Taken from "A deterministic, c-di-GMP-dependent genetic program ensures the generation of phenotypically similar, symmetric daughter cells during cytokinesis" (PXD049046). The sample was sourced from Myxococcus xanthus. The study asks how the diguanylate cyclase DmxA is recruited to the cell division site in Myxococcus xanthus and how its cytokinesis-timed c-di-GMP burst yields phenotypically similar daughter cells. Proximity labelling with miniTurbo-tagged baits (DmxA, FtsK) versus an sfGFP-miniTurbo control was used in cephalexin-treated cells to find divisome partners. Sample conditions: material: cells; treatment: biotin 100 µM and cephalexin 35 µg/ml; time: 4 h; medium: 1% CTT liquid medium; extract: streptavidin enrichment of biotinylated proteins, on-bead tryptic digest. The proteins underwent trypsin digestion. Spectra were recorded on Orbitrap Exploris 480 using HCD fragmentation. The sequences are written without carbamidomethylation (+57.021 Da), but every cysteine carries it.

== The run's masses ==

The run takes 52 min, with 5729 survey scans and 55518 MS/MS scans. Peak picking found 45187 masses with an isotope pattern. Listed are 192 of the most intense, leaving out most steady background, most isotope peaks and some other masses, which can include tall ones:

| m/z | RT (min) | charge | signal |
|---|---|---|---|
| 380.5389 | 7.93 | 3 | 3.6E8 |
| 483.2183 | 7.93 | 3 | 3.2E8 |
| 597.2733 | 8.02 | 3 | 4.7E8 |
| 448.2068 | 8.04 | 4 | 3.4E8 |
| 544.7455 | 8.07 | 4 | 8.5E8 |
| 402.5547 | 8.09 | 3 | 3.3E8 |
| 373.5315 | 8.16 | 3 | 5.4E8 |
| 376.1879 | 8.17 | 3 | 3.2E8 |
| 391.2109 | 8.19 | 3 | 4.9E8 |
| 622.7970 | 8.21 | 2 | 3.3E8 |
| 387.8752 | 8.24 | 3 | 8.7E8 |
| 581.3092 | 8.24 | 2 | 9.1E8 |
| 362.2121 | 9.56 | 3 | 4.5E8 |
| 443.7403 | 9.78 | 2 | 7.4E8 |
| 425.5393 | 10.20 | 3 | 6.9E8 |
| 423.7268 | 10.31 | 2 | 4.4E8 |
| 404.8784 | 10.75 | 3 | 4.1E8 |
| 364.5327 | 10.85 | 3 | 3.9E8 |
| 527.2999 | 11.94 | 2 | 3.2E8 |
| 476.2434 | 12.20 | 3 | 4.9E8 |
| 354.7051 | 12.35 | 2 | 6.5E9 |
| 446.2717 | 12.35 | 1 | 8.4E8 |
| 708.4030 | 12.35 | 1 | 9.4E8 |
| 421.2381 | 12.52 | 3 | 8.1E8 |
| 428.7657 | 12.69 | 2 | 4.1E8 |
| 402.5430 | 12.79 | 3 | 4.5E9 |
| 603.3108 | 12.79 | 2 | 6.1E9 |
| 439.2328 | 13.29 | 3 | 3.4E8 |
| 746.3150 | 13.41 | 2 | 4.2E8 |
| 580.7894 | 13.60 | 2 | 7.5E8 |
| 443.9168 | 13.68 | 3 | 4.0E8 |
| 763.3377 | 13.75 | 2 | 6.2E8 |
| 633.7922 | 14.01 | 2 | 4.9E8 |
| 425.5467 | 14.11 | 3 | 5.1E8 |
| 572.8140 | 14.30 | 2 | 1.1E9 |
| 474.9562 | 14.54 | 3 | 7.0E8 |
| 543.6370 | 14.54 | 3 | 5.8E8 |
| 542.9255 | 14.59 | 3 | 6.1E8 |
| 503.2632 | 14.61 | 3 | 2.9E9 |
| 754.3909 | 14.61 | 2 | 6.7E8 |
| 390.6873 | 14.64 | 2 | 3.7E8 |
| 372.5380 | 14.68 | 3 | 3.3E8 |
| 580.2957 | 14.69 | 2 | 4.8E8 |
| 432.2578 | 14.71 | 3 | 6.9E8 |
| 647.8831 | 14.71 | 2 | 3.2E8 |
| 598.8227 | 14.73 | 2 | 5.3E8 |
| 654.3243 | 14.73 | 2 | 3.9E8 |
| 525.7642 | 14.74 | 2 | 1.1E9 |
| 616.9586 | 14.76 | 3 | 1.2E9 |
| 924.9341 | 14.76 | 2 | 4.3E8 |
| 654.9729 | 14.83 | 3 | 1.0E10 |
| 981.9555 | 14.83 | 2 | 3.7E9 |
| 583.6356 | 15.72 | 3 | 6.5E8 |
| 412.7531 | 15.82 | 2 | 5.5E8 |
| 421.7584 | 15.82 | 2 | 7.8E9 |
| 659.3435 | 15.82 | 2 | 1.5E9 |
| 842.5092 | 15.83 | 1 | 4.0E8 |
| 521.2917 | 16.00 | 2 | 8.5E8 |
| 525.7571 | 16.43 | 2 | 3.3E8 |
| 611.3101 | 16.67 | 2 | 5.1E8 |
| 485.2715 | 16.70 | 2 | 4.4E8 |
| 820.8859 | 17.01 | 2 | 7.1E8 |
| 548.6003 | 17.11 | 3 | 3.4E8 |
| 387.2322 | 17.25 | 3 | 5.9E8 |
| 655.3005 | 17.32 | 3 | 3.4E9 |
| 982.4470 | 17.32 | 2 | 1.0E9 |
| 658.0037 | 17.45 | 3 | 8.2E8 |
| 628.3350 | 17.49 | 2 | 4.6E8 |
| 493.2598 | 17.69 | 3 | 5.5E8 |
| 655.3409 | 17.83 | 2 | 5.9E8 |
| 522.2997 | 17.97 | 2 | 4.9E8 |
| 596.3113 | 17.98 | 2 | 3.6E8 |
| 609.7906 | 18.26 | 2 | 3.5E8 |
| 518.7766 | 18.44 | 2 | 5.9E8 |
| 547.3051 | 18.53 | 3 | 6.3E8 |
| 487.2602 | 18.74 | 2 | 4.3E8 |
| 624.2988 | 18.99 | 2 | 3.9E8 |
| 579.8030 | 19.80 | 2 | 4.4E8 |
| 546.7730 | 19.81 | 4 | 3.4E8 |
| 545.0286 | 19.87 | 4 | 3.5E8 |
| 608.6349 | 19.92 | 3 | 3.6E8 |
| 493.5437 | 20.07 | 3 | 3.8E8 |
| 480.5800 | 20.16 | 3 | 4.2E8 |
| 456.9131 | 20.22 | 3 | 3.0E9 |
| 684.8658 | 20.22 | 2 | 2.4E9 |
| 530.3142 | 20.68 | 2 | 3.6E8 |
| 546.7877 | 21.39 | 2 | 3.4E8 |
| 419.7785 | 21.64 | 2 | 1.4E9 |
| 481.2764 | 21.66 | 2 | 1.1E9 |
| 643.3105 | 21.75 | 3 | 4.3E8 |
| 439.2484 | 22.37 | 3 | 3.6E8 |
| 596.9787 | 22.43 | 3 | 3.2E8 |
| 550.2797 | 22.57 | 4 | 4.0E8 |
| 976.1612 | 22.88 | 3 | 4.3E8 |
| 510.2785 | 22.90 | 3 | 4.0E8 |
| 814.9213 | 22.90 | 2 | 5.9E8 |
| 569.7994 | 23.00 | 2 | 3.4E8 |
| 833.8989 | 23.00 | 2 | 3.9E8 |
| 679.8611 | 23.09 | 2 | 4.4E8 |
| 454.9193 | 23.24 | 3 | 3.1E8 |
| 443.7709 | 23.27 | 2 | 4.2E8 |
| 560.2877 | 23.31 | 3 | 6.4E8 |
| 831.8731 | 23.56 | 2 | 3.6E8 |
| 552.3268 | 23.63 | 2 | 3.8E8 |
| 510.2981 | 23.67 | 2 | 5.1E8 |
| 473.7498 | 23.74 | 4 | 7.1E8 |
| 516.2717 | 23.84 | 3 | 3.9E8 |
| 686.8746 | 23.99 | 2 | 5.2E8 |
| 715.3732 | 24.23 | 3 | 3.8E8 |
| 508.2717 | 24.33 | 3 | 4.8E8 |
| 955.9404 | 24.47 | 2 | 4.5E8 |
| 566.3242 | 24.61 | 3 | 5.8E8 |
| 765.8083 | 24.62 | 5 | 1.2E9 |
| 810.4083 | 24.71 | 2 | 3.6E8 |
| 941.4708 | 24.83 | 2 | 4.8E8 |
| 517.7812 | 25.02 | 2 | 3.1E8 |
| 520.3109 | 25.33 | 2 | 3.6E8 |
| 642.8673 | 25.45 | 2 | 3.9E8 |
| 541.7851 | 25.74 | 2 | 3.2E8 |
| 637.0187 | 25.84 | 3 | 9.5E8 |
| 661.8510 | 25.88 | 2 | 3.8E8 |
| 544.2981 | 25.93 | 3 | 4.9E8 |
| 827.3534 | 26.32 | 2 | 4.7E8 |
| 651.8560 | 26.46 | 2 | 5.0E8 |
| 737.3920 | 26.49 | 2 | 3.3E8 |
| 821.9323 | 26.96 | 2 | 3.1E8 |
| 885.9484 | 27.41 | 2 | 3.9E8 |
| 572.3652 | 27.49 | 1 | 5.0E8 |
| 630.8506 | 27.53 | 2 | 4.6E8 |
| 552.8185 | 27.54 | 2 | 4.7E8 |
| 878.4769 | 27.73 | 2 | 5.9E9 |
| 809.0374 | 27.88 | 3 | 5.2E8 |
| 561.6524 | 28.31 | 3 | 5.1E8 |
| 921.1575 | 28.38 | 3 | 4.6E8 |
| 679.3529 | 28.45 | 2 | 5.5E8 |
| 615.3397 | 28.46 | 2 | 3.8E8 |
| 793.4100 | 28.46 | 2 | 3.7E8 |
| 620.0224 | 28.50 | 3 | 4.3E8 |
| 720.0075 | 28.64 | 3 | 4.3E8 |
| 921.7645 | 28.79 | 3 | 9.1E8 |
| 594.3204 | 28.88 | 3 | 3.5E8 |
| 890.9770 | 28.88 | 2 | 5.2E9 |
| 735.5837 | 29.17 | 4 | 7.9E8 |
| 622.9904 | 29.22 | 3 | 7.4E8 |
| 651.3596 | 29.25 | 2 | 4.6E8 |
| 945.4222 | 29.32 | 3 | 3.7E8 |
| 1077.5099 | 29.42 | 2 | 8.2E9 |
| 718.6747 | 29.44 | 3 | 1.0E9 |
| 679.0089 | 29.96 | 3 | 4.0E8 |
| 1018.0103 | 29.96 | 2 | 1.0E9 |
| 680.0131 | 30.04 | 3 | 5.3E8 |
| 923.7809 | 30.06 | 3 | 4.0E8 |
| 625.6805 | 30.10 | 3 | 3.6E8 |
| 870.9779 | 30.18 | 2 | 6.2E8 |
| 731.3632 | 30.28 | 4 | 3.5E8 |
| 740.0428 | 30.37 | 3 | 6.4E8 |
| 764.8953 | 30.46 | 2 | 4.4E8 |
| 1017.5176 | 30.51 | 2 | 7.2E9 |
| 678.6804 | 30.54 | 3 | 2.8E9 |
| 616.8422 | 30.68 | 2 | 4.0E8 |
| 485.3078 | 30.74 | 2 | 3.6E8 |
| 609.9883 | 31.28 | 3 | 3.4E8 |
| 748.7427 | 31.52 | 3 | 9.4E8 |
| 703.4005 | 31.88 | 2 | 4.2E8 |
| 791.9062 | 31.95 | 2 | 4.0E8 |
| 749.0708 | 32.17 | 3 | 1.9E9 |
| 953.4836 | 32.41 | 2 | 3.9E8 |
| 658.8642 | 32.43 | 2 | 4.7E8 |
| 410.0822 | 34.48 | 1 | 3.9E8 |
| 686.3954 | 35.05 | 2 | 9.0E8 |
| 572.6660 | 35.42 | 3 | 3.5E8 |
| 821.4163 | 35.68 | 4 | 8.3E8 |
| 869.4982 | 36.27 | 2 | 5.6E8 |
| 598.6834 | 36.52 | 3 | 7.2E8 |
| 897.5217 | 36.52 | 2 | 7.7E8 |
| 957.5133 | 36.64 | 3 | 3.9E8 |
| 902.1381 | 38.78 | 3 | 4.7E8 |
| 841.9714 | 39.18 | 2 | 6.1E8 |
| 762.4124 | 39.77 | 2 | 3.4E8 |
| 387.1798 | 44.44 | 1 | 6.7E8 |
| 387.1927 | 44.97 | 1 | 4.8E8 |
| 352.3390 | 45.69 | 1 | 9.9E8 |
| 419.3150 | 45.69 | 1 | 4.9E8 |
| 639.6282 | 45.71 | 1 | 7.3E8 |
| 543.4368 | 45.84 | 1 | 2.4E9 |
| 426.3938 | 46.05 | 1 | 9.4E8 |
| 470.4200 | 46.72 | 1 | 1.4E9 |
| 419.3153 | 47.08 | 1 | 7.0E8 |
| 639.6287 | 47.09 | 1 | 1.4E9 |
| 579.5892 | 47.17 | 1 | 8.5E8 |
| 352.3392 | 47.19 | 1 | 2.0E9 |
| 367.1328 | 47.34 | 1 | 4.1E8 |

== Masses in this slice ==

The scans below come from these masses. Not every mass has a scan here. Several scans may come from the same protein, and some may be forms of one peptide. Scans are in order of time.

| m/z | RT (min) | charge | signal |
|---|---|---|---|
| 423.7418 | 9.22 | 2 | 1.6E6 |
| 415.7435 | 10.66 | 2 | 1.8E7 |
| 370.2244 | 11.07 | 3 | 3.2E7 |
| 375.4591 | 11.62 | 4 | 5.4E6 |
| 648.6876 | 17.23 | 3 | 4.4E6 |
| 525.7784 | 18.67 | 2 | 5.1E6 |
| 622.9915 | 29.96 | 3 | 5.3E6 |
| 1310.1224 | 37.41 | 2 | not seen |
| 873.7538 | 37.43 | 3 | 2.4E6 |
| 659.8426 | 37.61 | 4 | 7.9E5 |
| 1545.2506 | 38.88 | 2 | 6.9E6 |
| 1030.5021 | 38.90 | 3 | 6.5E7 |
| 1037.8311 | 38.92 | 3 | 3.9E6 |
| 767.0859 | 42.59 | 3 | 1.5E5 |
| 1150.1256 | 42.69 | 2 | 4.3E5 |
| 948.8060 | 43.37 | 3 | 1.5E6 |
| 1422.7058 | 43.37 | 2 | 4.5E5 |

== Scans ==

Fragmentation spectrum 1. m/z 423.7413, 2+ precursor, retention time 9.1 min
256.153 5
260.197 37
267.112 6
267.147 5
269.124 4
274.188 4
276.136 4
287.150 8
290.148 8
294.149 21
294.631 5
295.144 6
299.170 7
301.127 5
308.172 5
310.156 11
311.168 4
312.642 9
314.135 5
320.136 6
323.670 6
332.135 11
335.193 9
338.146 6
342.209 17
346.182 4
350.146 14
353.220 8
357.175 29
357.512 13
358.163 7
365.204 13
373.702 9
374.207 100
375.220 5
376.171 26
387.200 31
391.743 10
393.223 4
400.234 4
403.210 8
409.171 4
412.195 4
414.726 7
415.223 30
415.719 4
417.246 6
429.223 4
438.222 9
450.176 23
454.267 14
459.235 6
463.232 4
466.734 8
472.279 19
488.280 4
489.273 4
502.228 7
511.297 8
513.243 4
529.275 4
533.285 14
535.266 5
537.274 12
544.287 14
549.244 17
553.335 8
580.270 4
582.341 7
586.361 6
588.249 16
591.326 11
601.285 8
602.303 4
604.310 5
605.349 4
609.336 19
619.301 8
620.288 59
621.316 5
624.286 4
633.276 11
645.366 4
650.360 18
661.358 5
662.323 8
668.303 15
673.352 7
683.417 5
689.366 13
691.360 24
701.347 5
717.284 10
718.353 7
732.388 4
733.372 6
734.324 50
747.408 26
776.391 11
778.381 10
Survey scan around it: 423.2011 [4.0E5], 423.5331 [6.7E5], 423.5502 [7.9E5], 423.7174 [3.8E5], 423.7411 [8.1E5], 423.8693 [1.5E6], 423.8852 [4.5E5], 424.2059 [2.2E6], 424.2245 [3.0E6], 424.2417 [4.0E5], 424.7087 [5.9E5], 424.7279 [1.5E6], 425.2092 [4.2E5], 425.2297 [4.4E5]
Matches:
#1 VPLKDM[Oxidation]K | near certain
Protein: Aconitate hydratase (acnA, Q1DCK3)
Peak assignments: y2-H2O = 276.14; y2 = 294.15; y6-CH4SO^2 = 342.21; y6-H2O^2 = 365.20; y6^2 = 374.21; precursor-CH4SO^2 = 391.74; y3 = 409.17; int. PLKD = 454.27; y4 = 537.27; b5 = 553.34; y5-CH4SO = 586.36; y5 = 650.36; y6 = 747.41
Looks chimeric with: INAVCDR/2 at m/z 424.21, with y2 = 290.15; b3 = 299.17; y3 = 450.18; y4 = 549.24; y6 = 734.32

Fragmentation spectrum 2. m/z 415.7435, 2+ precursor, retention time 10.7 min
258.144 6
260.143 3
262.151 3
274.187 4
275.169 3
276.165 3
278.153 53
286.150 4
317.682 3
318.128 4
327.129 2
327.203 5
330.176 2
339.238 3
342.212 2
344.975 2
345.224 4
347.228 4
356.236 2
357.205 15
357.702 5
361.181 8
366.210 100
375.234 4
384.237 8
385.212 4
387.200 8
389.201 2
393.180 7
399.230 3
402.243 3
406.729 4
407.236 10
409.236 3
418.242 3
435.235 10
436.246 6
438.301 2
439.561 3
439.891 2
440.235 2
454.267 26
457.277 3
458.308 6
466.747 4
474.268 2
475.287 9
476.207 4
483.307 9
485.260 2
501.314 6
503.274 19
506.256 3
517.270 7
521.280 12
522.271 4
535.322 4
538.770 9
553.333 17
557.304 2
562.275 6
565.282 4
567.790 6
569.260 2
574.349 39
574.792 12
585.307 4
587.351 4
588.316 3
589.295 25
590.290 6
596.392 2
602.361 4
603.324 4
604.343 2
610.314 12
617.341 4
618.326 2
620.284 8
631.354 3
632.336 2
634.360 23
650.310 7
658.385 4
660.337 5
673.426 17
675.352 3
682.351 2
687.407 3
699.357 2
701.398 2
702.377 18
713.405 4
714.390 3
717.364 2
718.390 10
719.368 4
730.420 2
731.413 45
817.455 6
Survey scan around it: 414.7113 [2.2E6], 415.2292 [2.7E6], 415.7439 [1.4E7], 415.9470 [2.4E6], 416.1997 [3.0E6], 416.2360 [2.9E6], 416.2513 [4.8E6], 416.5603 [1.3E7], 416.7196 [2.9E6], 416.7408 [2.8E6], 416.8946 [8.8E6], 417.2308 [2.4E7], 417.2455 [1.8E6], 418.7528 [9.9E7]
Compared with scan 1, the neutral mass is about 16.00 Da lighter. Shared peaks include scan 1's b5. Moved by the same mass: scan 1's y2 to 278.15, y3 to 393.18, y4 to 521.28, y5 to 634.36, y6 to 731.41.
Matches:
#1 VPLKDMK | near certain
Protein: Aconitate hydratase (acnA, Q1DCK3)
Peak assignments: y2-H2O = 260.14; y2 = 278.15; y5^2 = 317.68; int. PLK = 339.24; y6-H2O^2 = 357.21; y6^2 = 366.21; y3 = 393.18; int. PLKD = 454.27; y4 = 521.28; b5-H2O = 535.32; b5 = 553.33; int. PLKDM = 585.31; y5 = 634.36; y6-H2O = 713.41; y6-NH3 = 714.39; y6 = 731.41
Looks chimeric with: RNIVISGGTGSGK/3 at m/z 415.90, with b3 = 384.24; b4 = 483.31; y6 = 506.26; b5 = 596.39; y8 = 650.31

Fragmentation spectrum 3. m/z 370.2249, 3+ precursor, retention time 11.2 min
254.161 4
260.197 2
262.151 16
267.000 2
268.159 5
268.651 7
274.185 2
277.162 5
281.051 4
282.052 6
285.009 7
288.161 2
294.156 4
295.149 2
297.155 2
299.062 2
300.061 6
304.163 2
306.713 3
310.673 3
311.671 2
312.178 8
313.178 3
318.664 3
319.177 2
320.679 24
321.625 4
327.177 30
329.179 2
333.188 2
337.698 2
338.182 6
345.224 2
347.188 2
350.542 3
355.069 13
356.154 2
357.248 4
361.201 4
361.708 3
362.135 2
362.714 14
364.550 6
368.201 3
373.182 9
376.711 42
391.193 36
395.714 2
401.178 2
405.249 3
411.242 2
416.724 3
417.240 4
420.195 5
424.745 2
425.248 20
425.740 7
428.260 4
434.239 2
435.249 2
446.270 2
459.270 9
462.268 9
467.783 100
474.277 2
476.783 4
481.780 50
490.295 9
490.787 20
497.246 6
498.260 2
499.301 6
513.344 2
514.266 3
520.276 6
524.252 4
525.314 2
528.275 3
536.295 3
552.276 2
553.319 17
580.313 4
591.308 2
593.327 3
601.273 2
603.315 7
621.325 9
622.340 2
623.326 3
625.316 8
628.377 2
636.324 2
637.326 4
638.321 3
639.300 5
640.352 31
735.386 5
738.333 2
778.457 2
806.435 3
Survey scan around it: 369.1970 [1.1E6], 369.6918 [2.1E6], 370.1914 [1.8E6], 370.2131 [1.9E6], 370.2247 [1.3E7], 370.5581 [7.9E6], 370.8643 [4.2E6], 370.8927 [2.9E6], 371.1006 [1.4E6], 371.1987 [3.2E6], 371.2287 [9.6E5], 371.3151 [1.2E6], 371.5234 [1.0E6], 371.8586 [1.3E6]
Matches:
#1 RPQDRVPLK | near certain
Protein: Aconitate hydratase (acnA, Q1DCK3)
Peak assignments: b2 = 254.16; y2 = 260.20; y5^2 = 306.71; b5-NH3^2 = 318.66; b5^2 = 327.18; y3 = 357.25; precursor-NH3^3 = 364.55; b6-NH3^2 = 368.20; b6^2 = 376.71; b7-NH3^2 = 416.72; y7^2 = 428.26; y8^2 = 476.78; b8^2 = 481.78; b4 = 497.25; b5-NH3 = 636.32; b6-NH3 = 735.39

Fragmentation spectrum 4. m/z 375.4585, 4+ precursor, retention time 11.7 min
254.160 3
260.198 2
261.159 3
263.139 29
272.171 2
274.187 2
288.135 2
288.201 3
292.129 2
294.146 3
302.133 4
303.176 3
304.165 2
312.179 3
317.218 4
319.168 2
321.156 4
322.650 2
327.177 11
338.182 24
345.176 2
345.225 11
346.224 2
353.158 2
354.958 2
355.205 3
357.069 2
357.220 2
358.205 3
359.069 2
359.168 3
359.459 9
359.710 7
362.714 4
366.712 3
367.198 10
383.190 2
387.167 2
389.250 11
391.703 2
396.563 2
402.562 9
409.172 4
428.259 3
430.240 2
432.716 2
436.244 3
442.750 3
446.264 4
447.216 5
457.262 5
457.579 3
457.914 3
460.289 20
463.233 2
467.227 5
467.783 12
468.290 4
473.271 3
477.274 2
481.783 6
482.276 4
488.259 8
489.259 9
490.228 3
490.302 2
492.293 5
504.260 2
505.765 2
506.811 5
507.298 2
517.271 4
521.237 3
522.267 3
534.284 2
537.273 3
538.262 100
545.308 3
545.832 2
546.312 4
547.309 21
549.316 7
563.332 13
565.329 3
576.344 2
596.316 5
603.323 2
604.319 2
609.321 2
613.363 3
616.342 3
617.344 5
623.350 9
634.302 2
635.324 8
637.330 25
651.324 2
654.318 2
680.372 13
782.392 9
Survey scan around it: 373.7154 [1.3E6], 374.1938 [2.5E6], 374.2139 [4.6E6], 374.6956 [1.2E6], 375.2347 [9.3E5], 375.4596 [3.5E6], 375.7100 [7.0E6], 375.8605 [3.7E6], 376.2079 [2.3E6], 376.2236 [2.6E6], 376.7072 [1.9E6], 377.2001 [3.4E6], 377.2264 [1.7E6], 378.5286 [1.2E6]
Relative to scan 1, the neutral mass is about 652.34 Da heavier. The peaks in common include that scan's y2, y3 and y4.
Matches:
#1 RPQDRVPLKDM[Oxidation]K | very likely
Protein: Aconitate hydratase (acnA, Q1DCK3)
Peak assignments: b2 = 254.16; y2 = 294.15; b5^2 = 327.18; y3-CH4SO = 345.18; precursor-CH4SO^4 = 359.46; precursor-CH4SO^4 M+1 = 359.71; b10^3 = 402.56; y3 = 409.17; b8-NH3^2 = 473.27; b8^2 = 481.78; y4 = 537.27; b9^2 = 545.83
Looks chimeric with: AGYATLR/2 at m/z 376.21, with y2 = 288.20; b3 = 292.13; y3 = 389.25; y4 = 460.29; y5 = 623.35; y6 = 680.37

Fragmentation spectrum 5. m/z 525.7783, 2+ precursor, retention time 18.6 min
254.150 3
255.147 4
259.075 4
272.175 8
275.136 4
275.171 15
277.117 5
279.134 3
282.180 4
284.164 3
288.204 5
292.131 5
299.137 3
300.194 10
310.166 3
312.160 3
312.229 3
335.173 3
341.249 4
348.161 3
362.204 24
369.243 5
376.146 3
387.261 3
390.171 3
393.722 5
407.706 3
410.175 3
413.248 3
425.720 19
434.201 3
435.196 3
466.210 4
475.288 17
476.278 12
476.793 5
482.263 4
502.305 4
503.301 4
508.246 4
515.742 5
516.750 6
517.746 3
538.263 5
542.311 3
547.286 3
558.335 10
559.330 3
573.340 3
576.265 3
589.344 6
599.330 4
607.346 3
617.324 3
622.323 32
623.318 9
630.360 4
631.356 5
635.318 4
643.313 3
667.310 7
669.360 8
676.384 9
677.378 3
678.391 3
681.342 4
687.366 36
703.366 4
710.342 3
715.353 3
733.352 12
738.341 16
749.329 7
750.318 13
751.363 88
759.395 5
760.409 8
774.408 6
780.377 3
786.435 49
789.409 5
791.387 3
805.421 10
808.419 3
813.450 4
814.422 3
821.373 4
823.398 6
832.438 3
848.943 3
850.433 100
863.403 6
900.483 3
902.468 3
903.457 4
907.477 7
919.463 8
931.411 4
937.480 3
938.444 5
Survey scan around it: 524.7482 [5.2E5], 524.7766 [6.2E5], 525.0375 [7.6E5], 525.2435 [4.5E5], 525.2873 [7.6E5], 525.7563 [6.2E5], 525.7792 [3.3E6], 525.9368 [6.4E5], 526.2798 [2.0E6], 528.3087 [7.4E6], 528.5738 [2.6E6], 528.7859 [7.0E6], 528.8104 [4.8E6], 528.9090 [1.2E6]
Matches:
#1 SLVEM[Oxidation]LSAGK | near certain
Protein: Aconitate hydratase (acnA, Q1DCK3)
Peak assignments: y3 = 275.17; b3-H2O = 282.18; b3 = 300.19; int. M[Oxidation]LS = 348.16; y4 = 362.20; int. EM[Oxidation]L = 390.17; y8-CH4SO^2 = 393.72; y8^2 = 425.72; y5 = 475.29; y9^2 = 482.26; b5 = 576.27; y6 = 622.32; y7-CH4SO = 687.37; y7-H2O = 733.35; y7 = 751.36; y8-CH4SO = 786.44; y8 = 850.43

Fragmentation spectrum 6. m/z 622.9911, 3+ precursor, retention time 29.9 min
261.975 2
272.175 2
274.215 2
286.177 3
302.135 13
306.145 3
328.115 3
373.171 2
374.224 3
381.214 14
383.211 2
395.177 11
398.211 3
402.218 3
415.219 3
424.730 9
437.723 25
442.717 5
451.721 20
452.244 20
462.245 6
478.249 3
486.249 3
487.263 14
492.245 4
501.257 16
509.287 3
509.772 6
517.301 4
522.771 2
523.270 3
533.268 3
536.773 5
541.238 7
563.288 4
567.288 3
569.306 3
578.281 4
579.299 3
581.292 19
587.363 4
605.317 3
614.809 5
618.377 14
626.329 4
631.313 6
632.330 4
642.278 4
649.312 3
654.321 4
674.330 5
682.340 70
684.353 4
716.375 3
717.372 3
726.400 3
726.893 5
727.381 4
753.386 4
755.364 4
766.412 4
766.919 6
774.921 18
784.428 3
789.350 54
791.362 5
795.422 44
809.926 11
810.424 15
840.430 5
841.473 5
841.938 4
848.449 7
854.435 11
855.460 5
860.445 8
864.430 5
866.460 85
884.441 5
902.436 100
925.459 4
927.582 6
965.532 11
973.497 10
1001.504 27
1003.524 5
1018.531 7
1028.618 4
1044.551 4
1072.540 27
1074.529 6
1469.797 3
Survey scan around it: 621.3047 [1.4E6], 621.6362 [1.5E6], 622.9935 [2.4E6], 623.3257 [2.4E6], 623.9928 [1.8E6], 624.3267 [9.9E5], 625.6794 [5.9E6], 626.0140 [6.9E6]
Matches:
#1 FTGRPDDLVALTEAYAK | near certain
Protein: Aconitate hydratase (acnA, Q1DCK3)
Peak assignments: int. ALT = 286.18; int. TEA = 302.14; b3 = 306.15; int. PDD = 328.12; y3 = 381.21; b7^2 = 395.18; y7^2 = 398.21; int. ALTE = 415.22; y8-H2O^2 = 424.73; b8-H2O^2 = 442.72; b8^2 = 451.72; y4 = 452.24; b4 = 462.25; b9-H2O^2 = 492.25; b9^2 = 501.26; b10^2 = 536.77; y5-H2O = 563.29; y5 = 581.29; b6 = 674.33; y6 = 682.34; b7 = 789.35; y7 = 795.42; y15^2 = 809.93; y15^2 M+1 = 810.42; y8-H2O = 848.45; y16^2 = 860.45; y8 = 866.46; b8 = 902.44; y9 = 965.53; b9 = 1001.50; a10 = 1044.55; b10 = 1072.54

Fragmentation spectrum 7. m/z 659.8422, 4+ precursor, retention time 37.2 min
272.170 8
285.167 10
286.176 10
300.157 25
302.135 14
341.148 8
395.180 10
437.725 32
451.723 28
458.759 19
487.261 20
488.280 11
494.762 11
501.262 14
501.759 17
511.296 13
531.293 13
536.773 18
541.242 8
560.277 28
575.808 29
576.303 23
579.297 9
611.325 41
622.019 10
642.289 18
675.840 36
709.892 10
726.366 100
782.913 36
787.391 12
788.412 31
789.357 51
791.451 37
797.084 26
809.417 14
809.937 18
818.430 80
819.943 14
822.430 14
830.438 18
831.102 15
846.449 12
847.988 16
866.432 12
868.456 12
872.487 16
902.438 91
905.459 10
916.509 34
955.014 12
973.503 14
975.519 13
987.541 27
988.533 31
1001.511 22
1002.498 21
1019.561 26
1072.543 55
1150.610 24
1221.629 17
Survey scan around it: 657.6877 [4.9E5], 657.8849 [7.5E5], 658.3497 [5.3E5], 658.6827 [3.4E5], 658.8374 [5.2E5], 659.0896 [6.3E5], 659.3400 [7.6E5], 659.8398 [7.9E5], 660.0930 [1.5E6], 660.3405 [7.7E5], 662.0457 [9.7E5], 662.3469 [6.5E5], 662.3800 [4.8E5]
Compared with scan 6, the neutral mass is about 769.39 Da heavier. The peaks in common include scan 6's b7, b7^2, b8, b8^2, b9, b9^2, b10 and b10^2. Moved by the same mass, divided by the ion's charge: that scan's y3 to 1150.61 (y9 here), y4 to 1221.63 (y10 here), y7^2 to 782.91 (y13^2 here).
Matches:
#1 FTGRPDDLVALTEAYAKEQGLWR | near certain
Protein: Aconitate hydratase (acnA, Q1DCK3)
Peak assignments: int. ALT = 286.18; int. TEA = 302.14; b7^2 = 395.18; b8^2 = 451.72; y7^2 = 458.76; b9^2 = 501.26; b9^2 M+1 = 501.76; b10^2 = 536.77; y9^2 = 575.81; y10^2 = 611.33; y11^2 = 675.84; y12^2 = 726.37; y13^2 = 782.91; y6 = 788.41; b7 = 789.36; y14-H2O^2 = 809.42; y14^2 = 818.43; y22^3 = 830.44; b8 = 902.44; y7 = 916.51; y17-NH3^2 = 973.50; y8 = 987.54; b9 = 1001.51; b10 = 1072.54; y9 = 1150.61; y10 = 1221.63

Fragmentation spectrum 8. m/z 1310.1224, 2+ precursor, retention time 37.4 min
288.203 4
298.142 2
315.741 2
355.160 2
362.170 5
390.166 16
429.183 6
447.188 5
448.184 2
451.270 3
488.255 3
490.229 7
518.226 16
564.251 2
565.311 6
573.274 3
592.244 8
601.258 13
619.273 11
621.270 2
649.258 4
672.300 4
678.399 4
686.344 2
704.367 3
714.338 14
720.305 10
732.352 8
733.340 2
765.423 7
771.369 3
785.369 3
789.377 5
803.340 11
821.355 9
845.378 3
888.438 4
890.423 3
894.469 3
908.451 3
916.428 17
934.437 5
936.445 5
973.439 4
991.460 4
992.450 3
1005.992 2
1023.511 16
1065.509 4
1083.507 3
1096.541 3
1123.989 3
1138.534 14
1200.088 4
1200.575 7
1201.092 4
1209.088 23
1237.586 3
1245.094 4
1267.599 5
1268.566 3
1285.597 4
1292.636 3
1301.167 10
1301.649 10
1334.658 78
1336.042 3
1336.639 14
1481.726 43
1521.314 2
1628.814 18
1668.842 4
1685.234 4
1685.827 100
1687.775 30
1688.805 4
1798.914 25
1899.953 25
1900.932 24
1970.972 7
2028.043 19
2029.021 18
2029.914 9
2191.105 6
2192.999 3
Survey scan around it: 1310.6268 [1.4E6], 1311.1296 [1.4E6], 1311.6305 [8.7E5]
Matches:
#1 MAPEYGATIGFFPVDEESLNYLR | near certain
Protein: Aconitate hydratase (acnA, Q1DCK3)
Peak assignments: y2 = 288.20; int. APE = 298.14; int. PEY = 390.17; b4 = 429.18; int. PEYG = 447.19; y3 = 451.27; int. PEYGA = 518.23; a5 = 564.25; y4 = 565.31; b5 = 592.24; int. PEYGAT = 619.27; a6 = 621.27; b6 = 649.26; y5 = 678.40; b7 = 720.31; y12-H2O^2 = 732.35; y6 = 765.42; b8-H2O = 803.34; b8 = 821.36; y7 = 894.47; b9-H2O = 916.43; b9 = 934.44; b10-H2O = 973.44; b10 = 991.46; y18-NH3^2 = 1005.99; y8 = 1023.51; b11 = 1138.53; y21-H2O^2 = 1200.09; y21-NH3^2 = 1200.58; y21^2 = 1209.09; y10 = 1237.59; b12-H2O = 1267.60; b12 = 1285.60; y11 = 1334.66; b14 = 1481.73; y13 = 1628.81; y14 = 1685.83; y15 = 1798.91; y16 = 1899.95; y17 = 1970.97; y18 = 2028.04; y19 = 2191.11

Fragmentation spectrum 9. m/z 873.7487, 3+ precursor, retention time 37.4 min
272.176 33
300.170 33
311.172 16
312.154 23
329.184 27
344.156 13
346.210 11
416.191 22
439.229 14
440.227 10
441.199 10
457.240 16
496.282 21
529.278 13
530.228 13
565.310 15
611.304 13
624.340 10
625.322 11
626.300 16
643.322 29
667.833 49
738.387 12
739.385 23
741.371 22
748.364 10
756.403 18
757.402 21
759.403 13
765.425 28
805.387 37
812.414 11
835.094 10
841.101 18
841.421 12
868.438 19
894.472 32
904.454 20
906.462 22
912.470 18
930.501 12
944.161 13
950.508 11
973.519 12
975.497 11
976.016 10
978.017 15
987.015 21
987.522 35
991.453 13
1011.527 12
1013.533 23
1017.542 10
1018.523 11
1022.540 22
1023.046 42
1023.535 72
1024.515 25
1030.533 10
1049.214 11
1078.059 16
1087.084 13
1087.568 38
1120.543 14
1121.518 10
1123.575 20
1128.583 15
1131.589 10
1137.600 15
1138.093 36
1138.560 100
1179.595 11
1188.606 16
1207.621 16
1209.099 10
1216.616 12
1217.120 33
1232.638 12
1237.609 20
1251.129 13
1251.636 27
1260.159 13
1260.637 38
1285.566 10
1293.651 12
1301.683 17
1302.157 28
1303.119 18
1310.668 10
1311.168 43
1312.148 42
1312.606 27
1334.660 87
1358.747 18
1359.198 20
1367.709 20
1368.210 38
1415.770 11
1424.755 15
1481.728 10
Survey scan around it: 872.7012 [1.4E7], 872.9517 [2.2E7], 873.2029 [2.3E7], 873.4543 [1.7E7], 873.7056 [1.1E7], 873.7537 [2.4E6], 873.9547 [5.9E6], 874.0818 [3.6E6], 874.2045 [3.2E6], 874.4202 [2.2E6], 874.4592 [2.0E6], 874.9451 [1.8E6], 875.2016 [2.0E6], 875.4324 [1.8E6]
The same neutral mass as scan 8, at another charge and at about the same time. The peaks in common include scan 8's b10, b14, y4, y6, y7, y10, y11 and y21^2.
Matches:
#1 MAPEYGATIGFFPVDEESLNYLR | very likely
Protein: Aconitate hydratase (acnA, Q1DCK3)
Peak assignments: y7-NH3^2 = 439.23; y4 = 565.31; y11^2 = 667.83; y12^2 = 741.37; y6 = 765.43; y7 = 894.47; b10 = 991.45; y9-H2O = 1120.54; y9-NH3 = 1121.52; y21^2 = 1209.10; y10 = 1237.61; y11 = 1334.66; b14 = 1481.73

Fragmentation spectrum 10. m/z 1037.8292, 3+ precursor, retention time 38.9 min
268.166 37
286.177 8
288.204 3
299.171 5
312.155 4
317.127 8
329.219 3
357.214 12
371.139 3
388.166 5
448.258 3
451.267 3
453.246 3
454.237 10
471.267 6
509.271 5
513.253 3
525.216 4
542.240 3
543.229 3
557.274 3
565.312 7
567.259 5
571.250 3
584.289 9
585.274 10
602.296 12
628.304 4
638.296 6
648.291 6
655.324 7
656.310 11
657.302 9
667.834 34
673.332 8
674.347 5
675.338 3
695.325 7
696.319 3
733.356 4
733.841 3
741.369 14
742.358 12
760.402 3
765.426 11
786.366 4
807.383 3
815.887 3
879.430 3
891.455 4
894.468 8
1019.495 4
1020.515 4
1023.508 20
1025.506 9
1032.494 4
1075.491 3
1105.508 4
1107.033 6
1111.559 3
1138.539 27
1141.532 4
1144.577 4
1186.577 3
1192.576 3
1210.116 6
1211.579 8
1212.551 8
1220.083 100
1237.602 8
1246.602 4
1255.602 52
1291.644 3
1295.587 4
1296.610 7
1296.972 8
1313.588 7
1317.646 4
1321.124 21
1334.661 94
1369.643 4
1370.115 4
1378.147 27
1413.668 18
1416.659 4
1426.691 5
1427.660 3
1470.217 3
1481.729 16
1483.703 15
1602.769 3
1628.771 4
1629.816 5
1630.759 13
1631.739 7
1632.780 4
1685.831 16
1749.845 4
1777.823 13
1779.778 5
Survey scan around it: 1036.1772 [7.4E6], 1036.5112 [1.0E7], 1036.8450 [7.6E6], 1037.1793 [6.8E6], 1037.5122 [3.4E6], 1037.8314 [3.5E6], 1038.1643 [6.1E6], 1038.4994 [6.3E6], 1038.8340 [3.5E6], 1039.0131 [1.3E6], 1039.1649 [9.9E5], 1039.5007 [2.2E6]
Matches: no confident match

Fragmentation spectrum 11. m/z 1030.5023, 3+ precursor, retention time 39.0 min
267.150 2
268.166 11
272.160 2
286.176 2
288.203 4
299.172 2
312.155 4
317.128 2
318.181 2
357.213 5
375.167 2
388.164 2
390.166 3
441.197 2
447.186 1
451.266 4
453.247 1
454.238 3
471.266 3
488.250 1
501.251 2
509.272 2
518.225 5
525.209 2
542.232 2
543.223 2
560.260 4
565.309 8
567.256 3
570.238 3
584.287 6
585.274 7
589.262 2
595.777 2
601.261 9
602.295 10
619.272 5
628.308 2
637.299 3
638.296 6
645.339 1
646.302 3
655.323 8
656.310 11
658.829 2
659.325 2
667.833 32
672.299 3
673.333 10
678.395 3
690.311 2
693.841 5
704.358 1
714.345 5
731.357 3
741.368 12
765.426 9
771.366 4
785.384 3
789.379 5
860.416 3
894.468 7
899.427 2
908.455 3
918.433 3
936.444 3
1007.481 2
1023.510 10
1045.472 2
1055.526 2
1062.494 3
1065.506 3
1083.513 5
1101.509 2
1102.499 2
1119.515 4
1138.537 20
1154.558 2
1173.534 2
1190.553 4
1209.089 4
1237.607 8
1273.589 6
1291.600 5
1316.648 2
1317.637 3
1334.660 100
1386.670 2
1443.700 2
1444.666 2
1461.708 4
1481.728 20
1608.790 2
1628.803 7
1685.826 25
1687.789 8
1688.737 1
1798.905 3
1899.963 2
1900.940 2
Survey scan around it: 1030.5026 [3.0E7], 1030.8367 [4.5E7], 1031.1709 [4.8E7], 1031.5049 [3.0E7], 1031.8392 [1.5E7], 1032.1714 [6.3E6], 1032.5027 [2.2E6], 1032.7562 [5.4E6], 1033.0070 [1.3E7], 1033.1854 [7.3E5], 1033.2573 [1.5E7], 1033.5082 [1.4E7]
Relative to scan 8, the neutral mass is about 470.25 Da heavier. The peaks in common include scan 8's y8, y10, y11, y13, y14, y15, y16 and y21^2. Shifted by that mass: scan 8's b4 to 899.43 (b9 here), b5 to 1062.49 (b10 here), b6 to 1119.52 (b11 here), b7 to 1190.55 (b12 here), b8 to 1291.60 (b13 here).
Matches:
#1 ATIANMAPEYGATIGFFPVDEESLNYLR | near certain
Protein: Aconitate hydratase (acnA, Q1DCK3)
Peak assignments: b3-H2O = 268.17; int. TIG = 272.16; b3 = 286.18; y2 = 288.20; int. IAN = 299.17; int. PVD = 312.16; int. ANM = 317.13; int. IGF = 318.18; b4 = 357.21; int. ANMA = 388.16; int. PEY = 390.17; int. PVDE = 441.20; int. PEYG = 447.19; y3 = 451.27; b5-H2O = 453.25; int. PEYGA = 518.23; y4 = 565.31; int. PVDEE = 570.24; b6-H2O = 584.29; b6-NH3 = 585.27; b6 = 602.30; int. PEYGAT = 619.27; a7 = 645.34; b7-H2O = 655.32; b7-NH3 = 656.31; y11-H2O^2 = 658.83; y11-NH3^2 = 659.33; y11^2 = 667.83; b7 = 673.33; y5 = 678.40; y12^2 = 741.37; y6 = 765.43; y7 = 894.47; b9 = 899.43; y8 = 1023.51; b10-NH3 = 1045.47; b10 = 1062.49; b11-H2O = 1101.51; b11-NH3 = 1102.50; b11 = 1119.52; y9 = 1138.54; b12-NH3 = 1173.53; b12 = 1190.55; y21^2 = 1209.09; y10 = 1237.61; b13-H2O = 1273.59; b13 = 1291.60; y11-H2O = 1316.65; y11-NH3 = 1317.64; y11 = 1334.66; b14-H2O = 1386.67; b15-H2O = 1443.70; b15-NH3 = 1444.67; b15 = 1461.71; y12 = 1481.73; y13 = 1628.80; y14 = 1685.83; y15 = 1798.91; y16 = 1899.96

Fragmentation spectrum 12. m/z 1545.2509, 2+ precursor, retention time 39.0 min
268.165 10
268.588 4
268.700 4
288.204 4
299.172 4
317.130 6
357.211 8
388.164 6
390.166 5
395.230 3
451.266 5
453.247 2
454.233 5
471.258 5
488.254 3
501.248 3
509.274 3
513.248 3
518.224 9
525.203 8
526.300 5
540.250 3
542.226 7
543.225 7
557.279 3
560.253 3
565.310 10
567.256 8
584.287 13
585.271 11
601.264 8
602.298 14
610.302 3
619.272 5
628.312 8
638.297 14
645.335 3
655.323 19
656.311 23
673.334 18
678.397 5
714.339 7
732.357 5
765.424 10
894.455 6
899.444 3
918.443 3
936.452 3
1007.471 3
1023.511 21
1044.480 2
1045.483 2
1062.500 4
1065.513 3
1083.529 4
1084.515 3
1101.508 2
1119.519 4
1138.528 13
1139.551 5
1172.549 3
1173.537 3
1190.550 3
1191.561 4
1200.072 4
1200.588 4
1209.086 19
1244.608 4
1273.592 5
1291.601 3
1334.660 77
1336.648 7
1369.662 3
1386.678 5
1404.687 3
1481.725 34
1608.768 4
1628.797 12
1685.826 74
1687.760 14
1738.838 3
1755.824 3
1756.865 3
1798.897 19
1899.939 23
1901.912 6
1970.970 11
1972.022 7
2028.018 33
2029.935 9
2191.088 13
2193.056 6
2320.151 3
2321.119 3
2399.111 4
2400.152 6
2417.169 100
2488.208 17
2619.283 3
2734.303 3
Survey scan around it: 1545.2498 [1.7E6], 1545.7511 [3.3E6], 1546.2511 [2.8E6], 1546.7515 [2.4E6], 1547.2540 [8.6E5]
Same neutral mass as scan 11, at another charge and at about the same time. The peaks in common include that scan's y9, y11, y12, y13, y14, y15, y16 and y21^2.
Matches:
#1 ATIANMAPEYGATIGFFPVDEESLNYLR | near certain
Protein: Aconitate hydratase (acnA, Q1DCK3)
Peak assignments: b3-H2O = 268.17; y2 = 288.20; int. IAN = 299.17; int. ANM = 317.13; b4 = 357.21; int. ANMA = 388.16; int. PEY = 390.17; y3 = 451.27; b5-H2O = 453.25; b5-NH3 = 454.23; b5 = 471.26; int. PEYGA = 518.22; y4 = 565.31; b6-H2O = 584.29; b6-NH3 = 585.27; b6 = 602.30; int. PEYGAT = 619.27; a7 = 645.34; b7-H2O = 655.32; b7-NH3 = 656.31; b7 = 673.33; y5 = 678.40; y6 = 765.42; y7 = 894.46; b9 = 899.44; y8 = 1023.51; b10-H2O = 1044.48; b10-NH3 = 1045.48; b10 = 1062.50; b11-H2O = 1101.51; b11 = 1119.52; y9 = 1138.53; b12-H2O = 1172.55; b12-NH3 = 1173.54; b12 = 1190.55; b12 M+1 = 1191.56; y21-H2O^2 = 1200.07; y21-NH3^2 = 1200.59; y21^2 = 1209.09; y22^2 = 1244.61; b13-H2O = 1273.59; b13 = 1291.60; y11 = 1334.66; b14-H2O = 1386.68; b14 = 1404.69; y12 = 1481.73; b16 = 1608.77; y13 = 1628.80; y14 = 1685.83; b17-NH3 = 1738.84; b17 = 1755.82; y15 = 1798.90; y16 = 1899.94; y17 = 1970.97; y18 = 2028.02; y19 = 2191.09; y20 = 2320.15; y21-NH3 = 2400.15; y21 = 2417.17; y22 = 2488.21; y23 = 2619.28

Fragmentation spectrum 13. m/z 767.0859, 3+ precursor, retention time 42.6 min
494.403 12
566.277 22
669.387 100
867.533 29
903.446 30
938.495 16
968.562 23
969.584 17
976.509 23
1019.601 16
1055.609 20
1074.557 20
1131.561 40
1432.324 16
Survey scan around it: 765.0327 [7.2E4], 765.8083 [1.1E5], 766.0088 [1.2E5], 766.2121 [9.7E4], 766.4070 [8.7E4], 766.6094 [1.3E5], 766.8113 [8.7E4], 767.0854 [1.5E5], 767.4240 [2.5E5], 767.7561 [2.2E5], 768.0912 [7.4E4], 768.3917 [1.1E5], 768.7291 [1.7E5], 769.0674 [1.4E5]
Matches:
#1 PIFSDTLELDLSTVVPSLAGPK | toss-up
#2 PLFSDTLELDLSTVVPSLAGPK | toss-up
Protein: Aconitate hydratase (acnA, Q1DCK3)
Peak assignments, taking the likeliest candidate: y7 = 669.39; y9 = 867.53; b8 = 903.45; y10 = 968.56; y11 = 1055.61; b10 = 1131.56

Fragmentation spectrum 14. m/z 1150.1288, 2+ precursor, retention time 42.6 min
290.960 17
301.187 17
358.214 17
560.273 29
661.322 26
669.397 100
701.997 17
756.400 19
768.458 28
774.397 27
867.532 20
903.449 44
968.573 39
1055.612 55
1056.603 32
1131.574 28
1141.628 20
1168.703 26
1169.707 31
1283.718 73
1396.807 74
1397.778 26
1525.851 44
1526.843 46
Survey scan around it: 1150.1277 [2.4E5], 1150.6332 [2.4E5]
Matches:
#1 PIFSDTLELDLSTVVPSLAGPK | toss-up
#2 PLFSDTLELDLSTVVPSLAGPK | toss-up
Protein: Aconitate hydratase (acnA, Q1DCK3)
Peak assignments, taking the likeliest candidate: y3 = 301.19; b3 = 358.21; b5 = 560.27; b6 = 661.32; y7 = 669.40; b7-H2O = 756.40; y8 = 768.46; b7 = 774.40; y9 = 867.53; b8 = 903.45; y10 = 968.57; y11 = 1055.61; b10 = 1131.57; precursor-NH3^2 = 1141.63; y12 = 1168.70; y12 M+1 = 1169.71; y13 = 1283.72; y14 = 1396.81; y15 = 1525.85; y15 M+1 = 1526.84

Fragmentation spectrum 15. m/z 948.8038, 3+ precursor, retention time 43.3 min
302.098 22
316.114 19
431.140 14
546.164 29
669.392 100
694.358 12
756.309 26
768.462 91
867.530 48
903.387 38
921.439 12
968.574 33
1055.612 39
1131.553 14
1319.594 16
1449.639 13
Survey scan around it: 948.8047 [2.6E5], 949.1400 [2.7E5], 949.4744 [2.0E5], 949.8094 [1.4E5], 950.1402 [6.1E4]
Matches:
#1 DDAEDPIFSDTLELDLSTVVPSLAGPK | toss-up
#2 DDAEDPLFSDTLELDLSTVVPSLAGPK | toss-up
Protein: Aconitate hydratase (acnA, Q1DCK3)
Peak assignments, taking the likeliest candidate: b3 = 302.10; int. DAE = 316.11; b4 = 431.14; b5 = 546.16; y7 = 669.39; b7 = 756.31; y8 = 768.46; y9 = 867.53; y10 = 968.57; y11 = 1055.61

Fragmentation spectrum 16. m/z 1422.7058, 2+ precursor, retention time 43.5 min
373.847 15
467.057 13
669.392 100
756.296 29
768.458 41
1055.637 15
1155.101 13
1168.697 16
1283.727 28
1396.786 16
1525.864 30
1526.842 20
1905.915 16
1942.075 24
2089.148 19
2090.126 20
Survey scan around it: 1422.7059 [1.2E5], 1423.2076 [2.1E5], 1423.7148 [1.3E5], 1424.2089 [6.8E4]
Matches:
#1 DDAEDPIFSDTLELDLSTVVPSLAGPK | toss-up
#2 DDAEDPLFSDTLELDLSTVVPSLAGPK | toss-up
Protein: Aconitate hydratase (acnA, Q1DCK3)
Peak assignments, taking the likeliest candidate: y7 = 669.39; b7 = 756.30; y8 = 768.46; y12 = 1168.70; y13 = 1283.73; y14 = 1396.79; y15 = 1525.86; y19 = 1942.08; y20 = 2089.15

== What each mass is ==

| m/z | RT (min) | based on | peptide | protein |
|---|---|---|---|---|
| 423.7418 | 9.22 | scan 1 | VPLKDM[Oxidation]K | acnA |
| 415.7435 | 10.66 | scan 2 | VPLKDMK | acnA |
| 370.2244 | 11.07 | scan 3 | RPQDRVPLK | acnA |
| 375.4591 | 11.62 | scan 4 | RPQDRVPLKDM[Oxidation]K | acnA |
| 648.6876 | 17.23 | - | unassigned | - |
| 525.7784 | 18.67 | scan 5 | SLVEM[Oxidation]LSAGK | acnA |
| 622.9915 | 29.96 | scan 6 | FTGRPDDLVALTEAYAK | acnA |
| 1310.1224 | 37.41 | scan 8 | MAPEYGATIGFFPVDEESLNYLR | acnA |
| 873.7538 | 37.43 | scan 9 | MAPEYGATIGFFPVDEESLNYLR | acnA |
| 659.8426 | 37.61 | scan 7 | FTGRPDDLVALTEAYAKEQGLWR | acnA |
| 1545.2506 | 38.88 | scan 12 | ATIANMAPEYGATIGFFPVDEESLNYLR | acnA |
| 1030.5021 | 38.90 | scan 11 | ATIANMAPEYGATIGFFPVDEESLNYLR | acnA |
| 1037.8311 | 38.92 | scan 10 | unassigned | - |
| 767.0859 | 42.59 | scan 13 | PIFSDTLELDLSTVVPSLAGPK (I or L uncertain) | acnA |
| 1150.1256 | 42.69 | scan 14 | PIFSDTLELDLSTVVPSLAGPK (I or L uncertain) | acnA |
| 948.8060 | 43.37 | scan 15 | DDAEDPIFSDTLELDLSTVVPSLAGPK (I or L uncertain) | acnA |
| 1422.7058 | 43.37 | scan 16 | DDAEDPIFSDTLELDLSTVVPSLAGPK (I or L uncertain) | acnA |

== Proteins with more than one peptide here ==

- Scans 1, 2, 3, 4, 5, 6, 7, 8, 9, 11, 12, 13, 14, 15 and 16: 10 peptides of Aconitate hydratase (acnA, Q1DCK3). These scans cover residues 295-345, 347-385 and 391-400 of its 909 residues.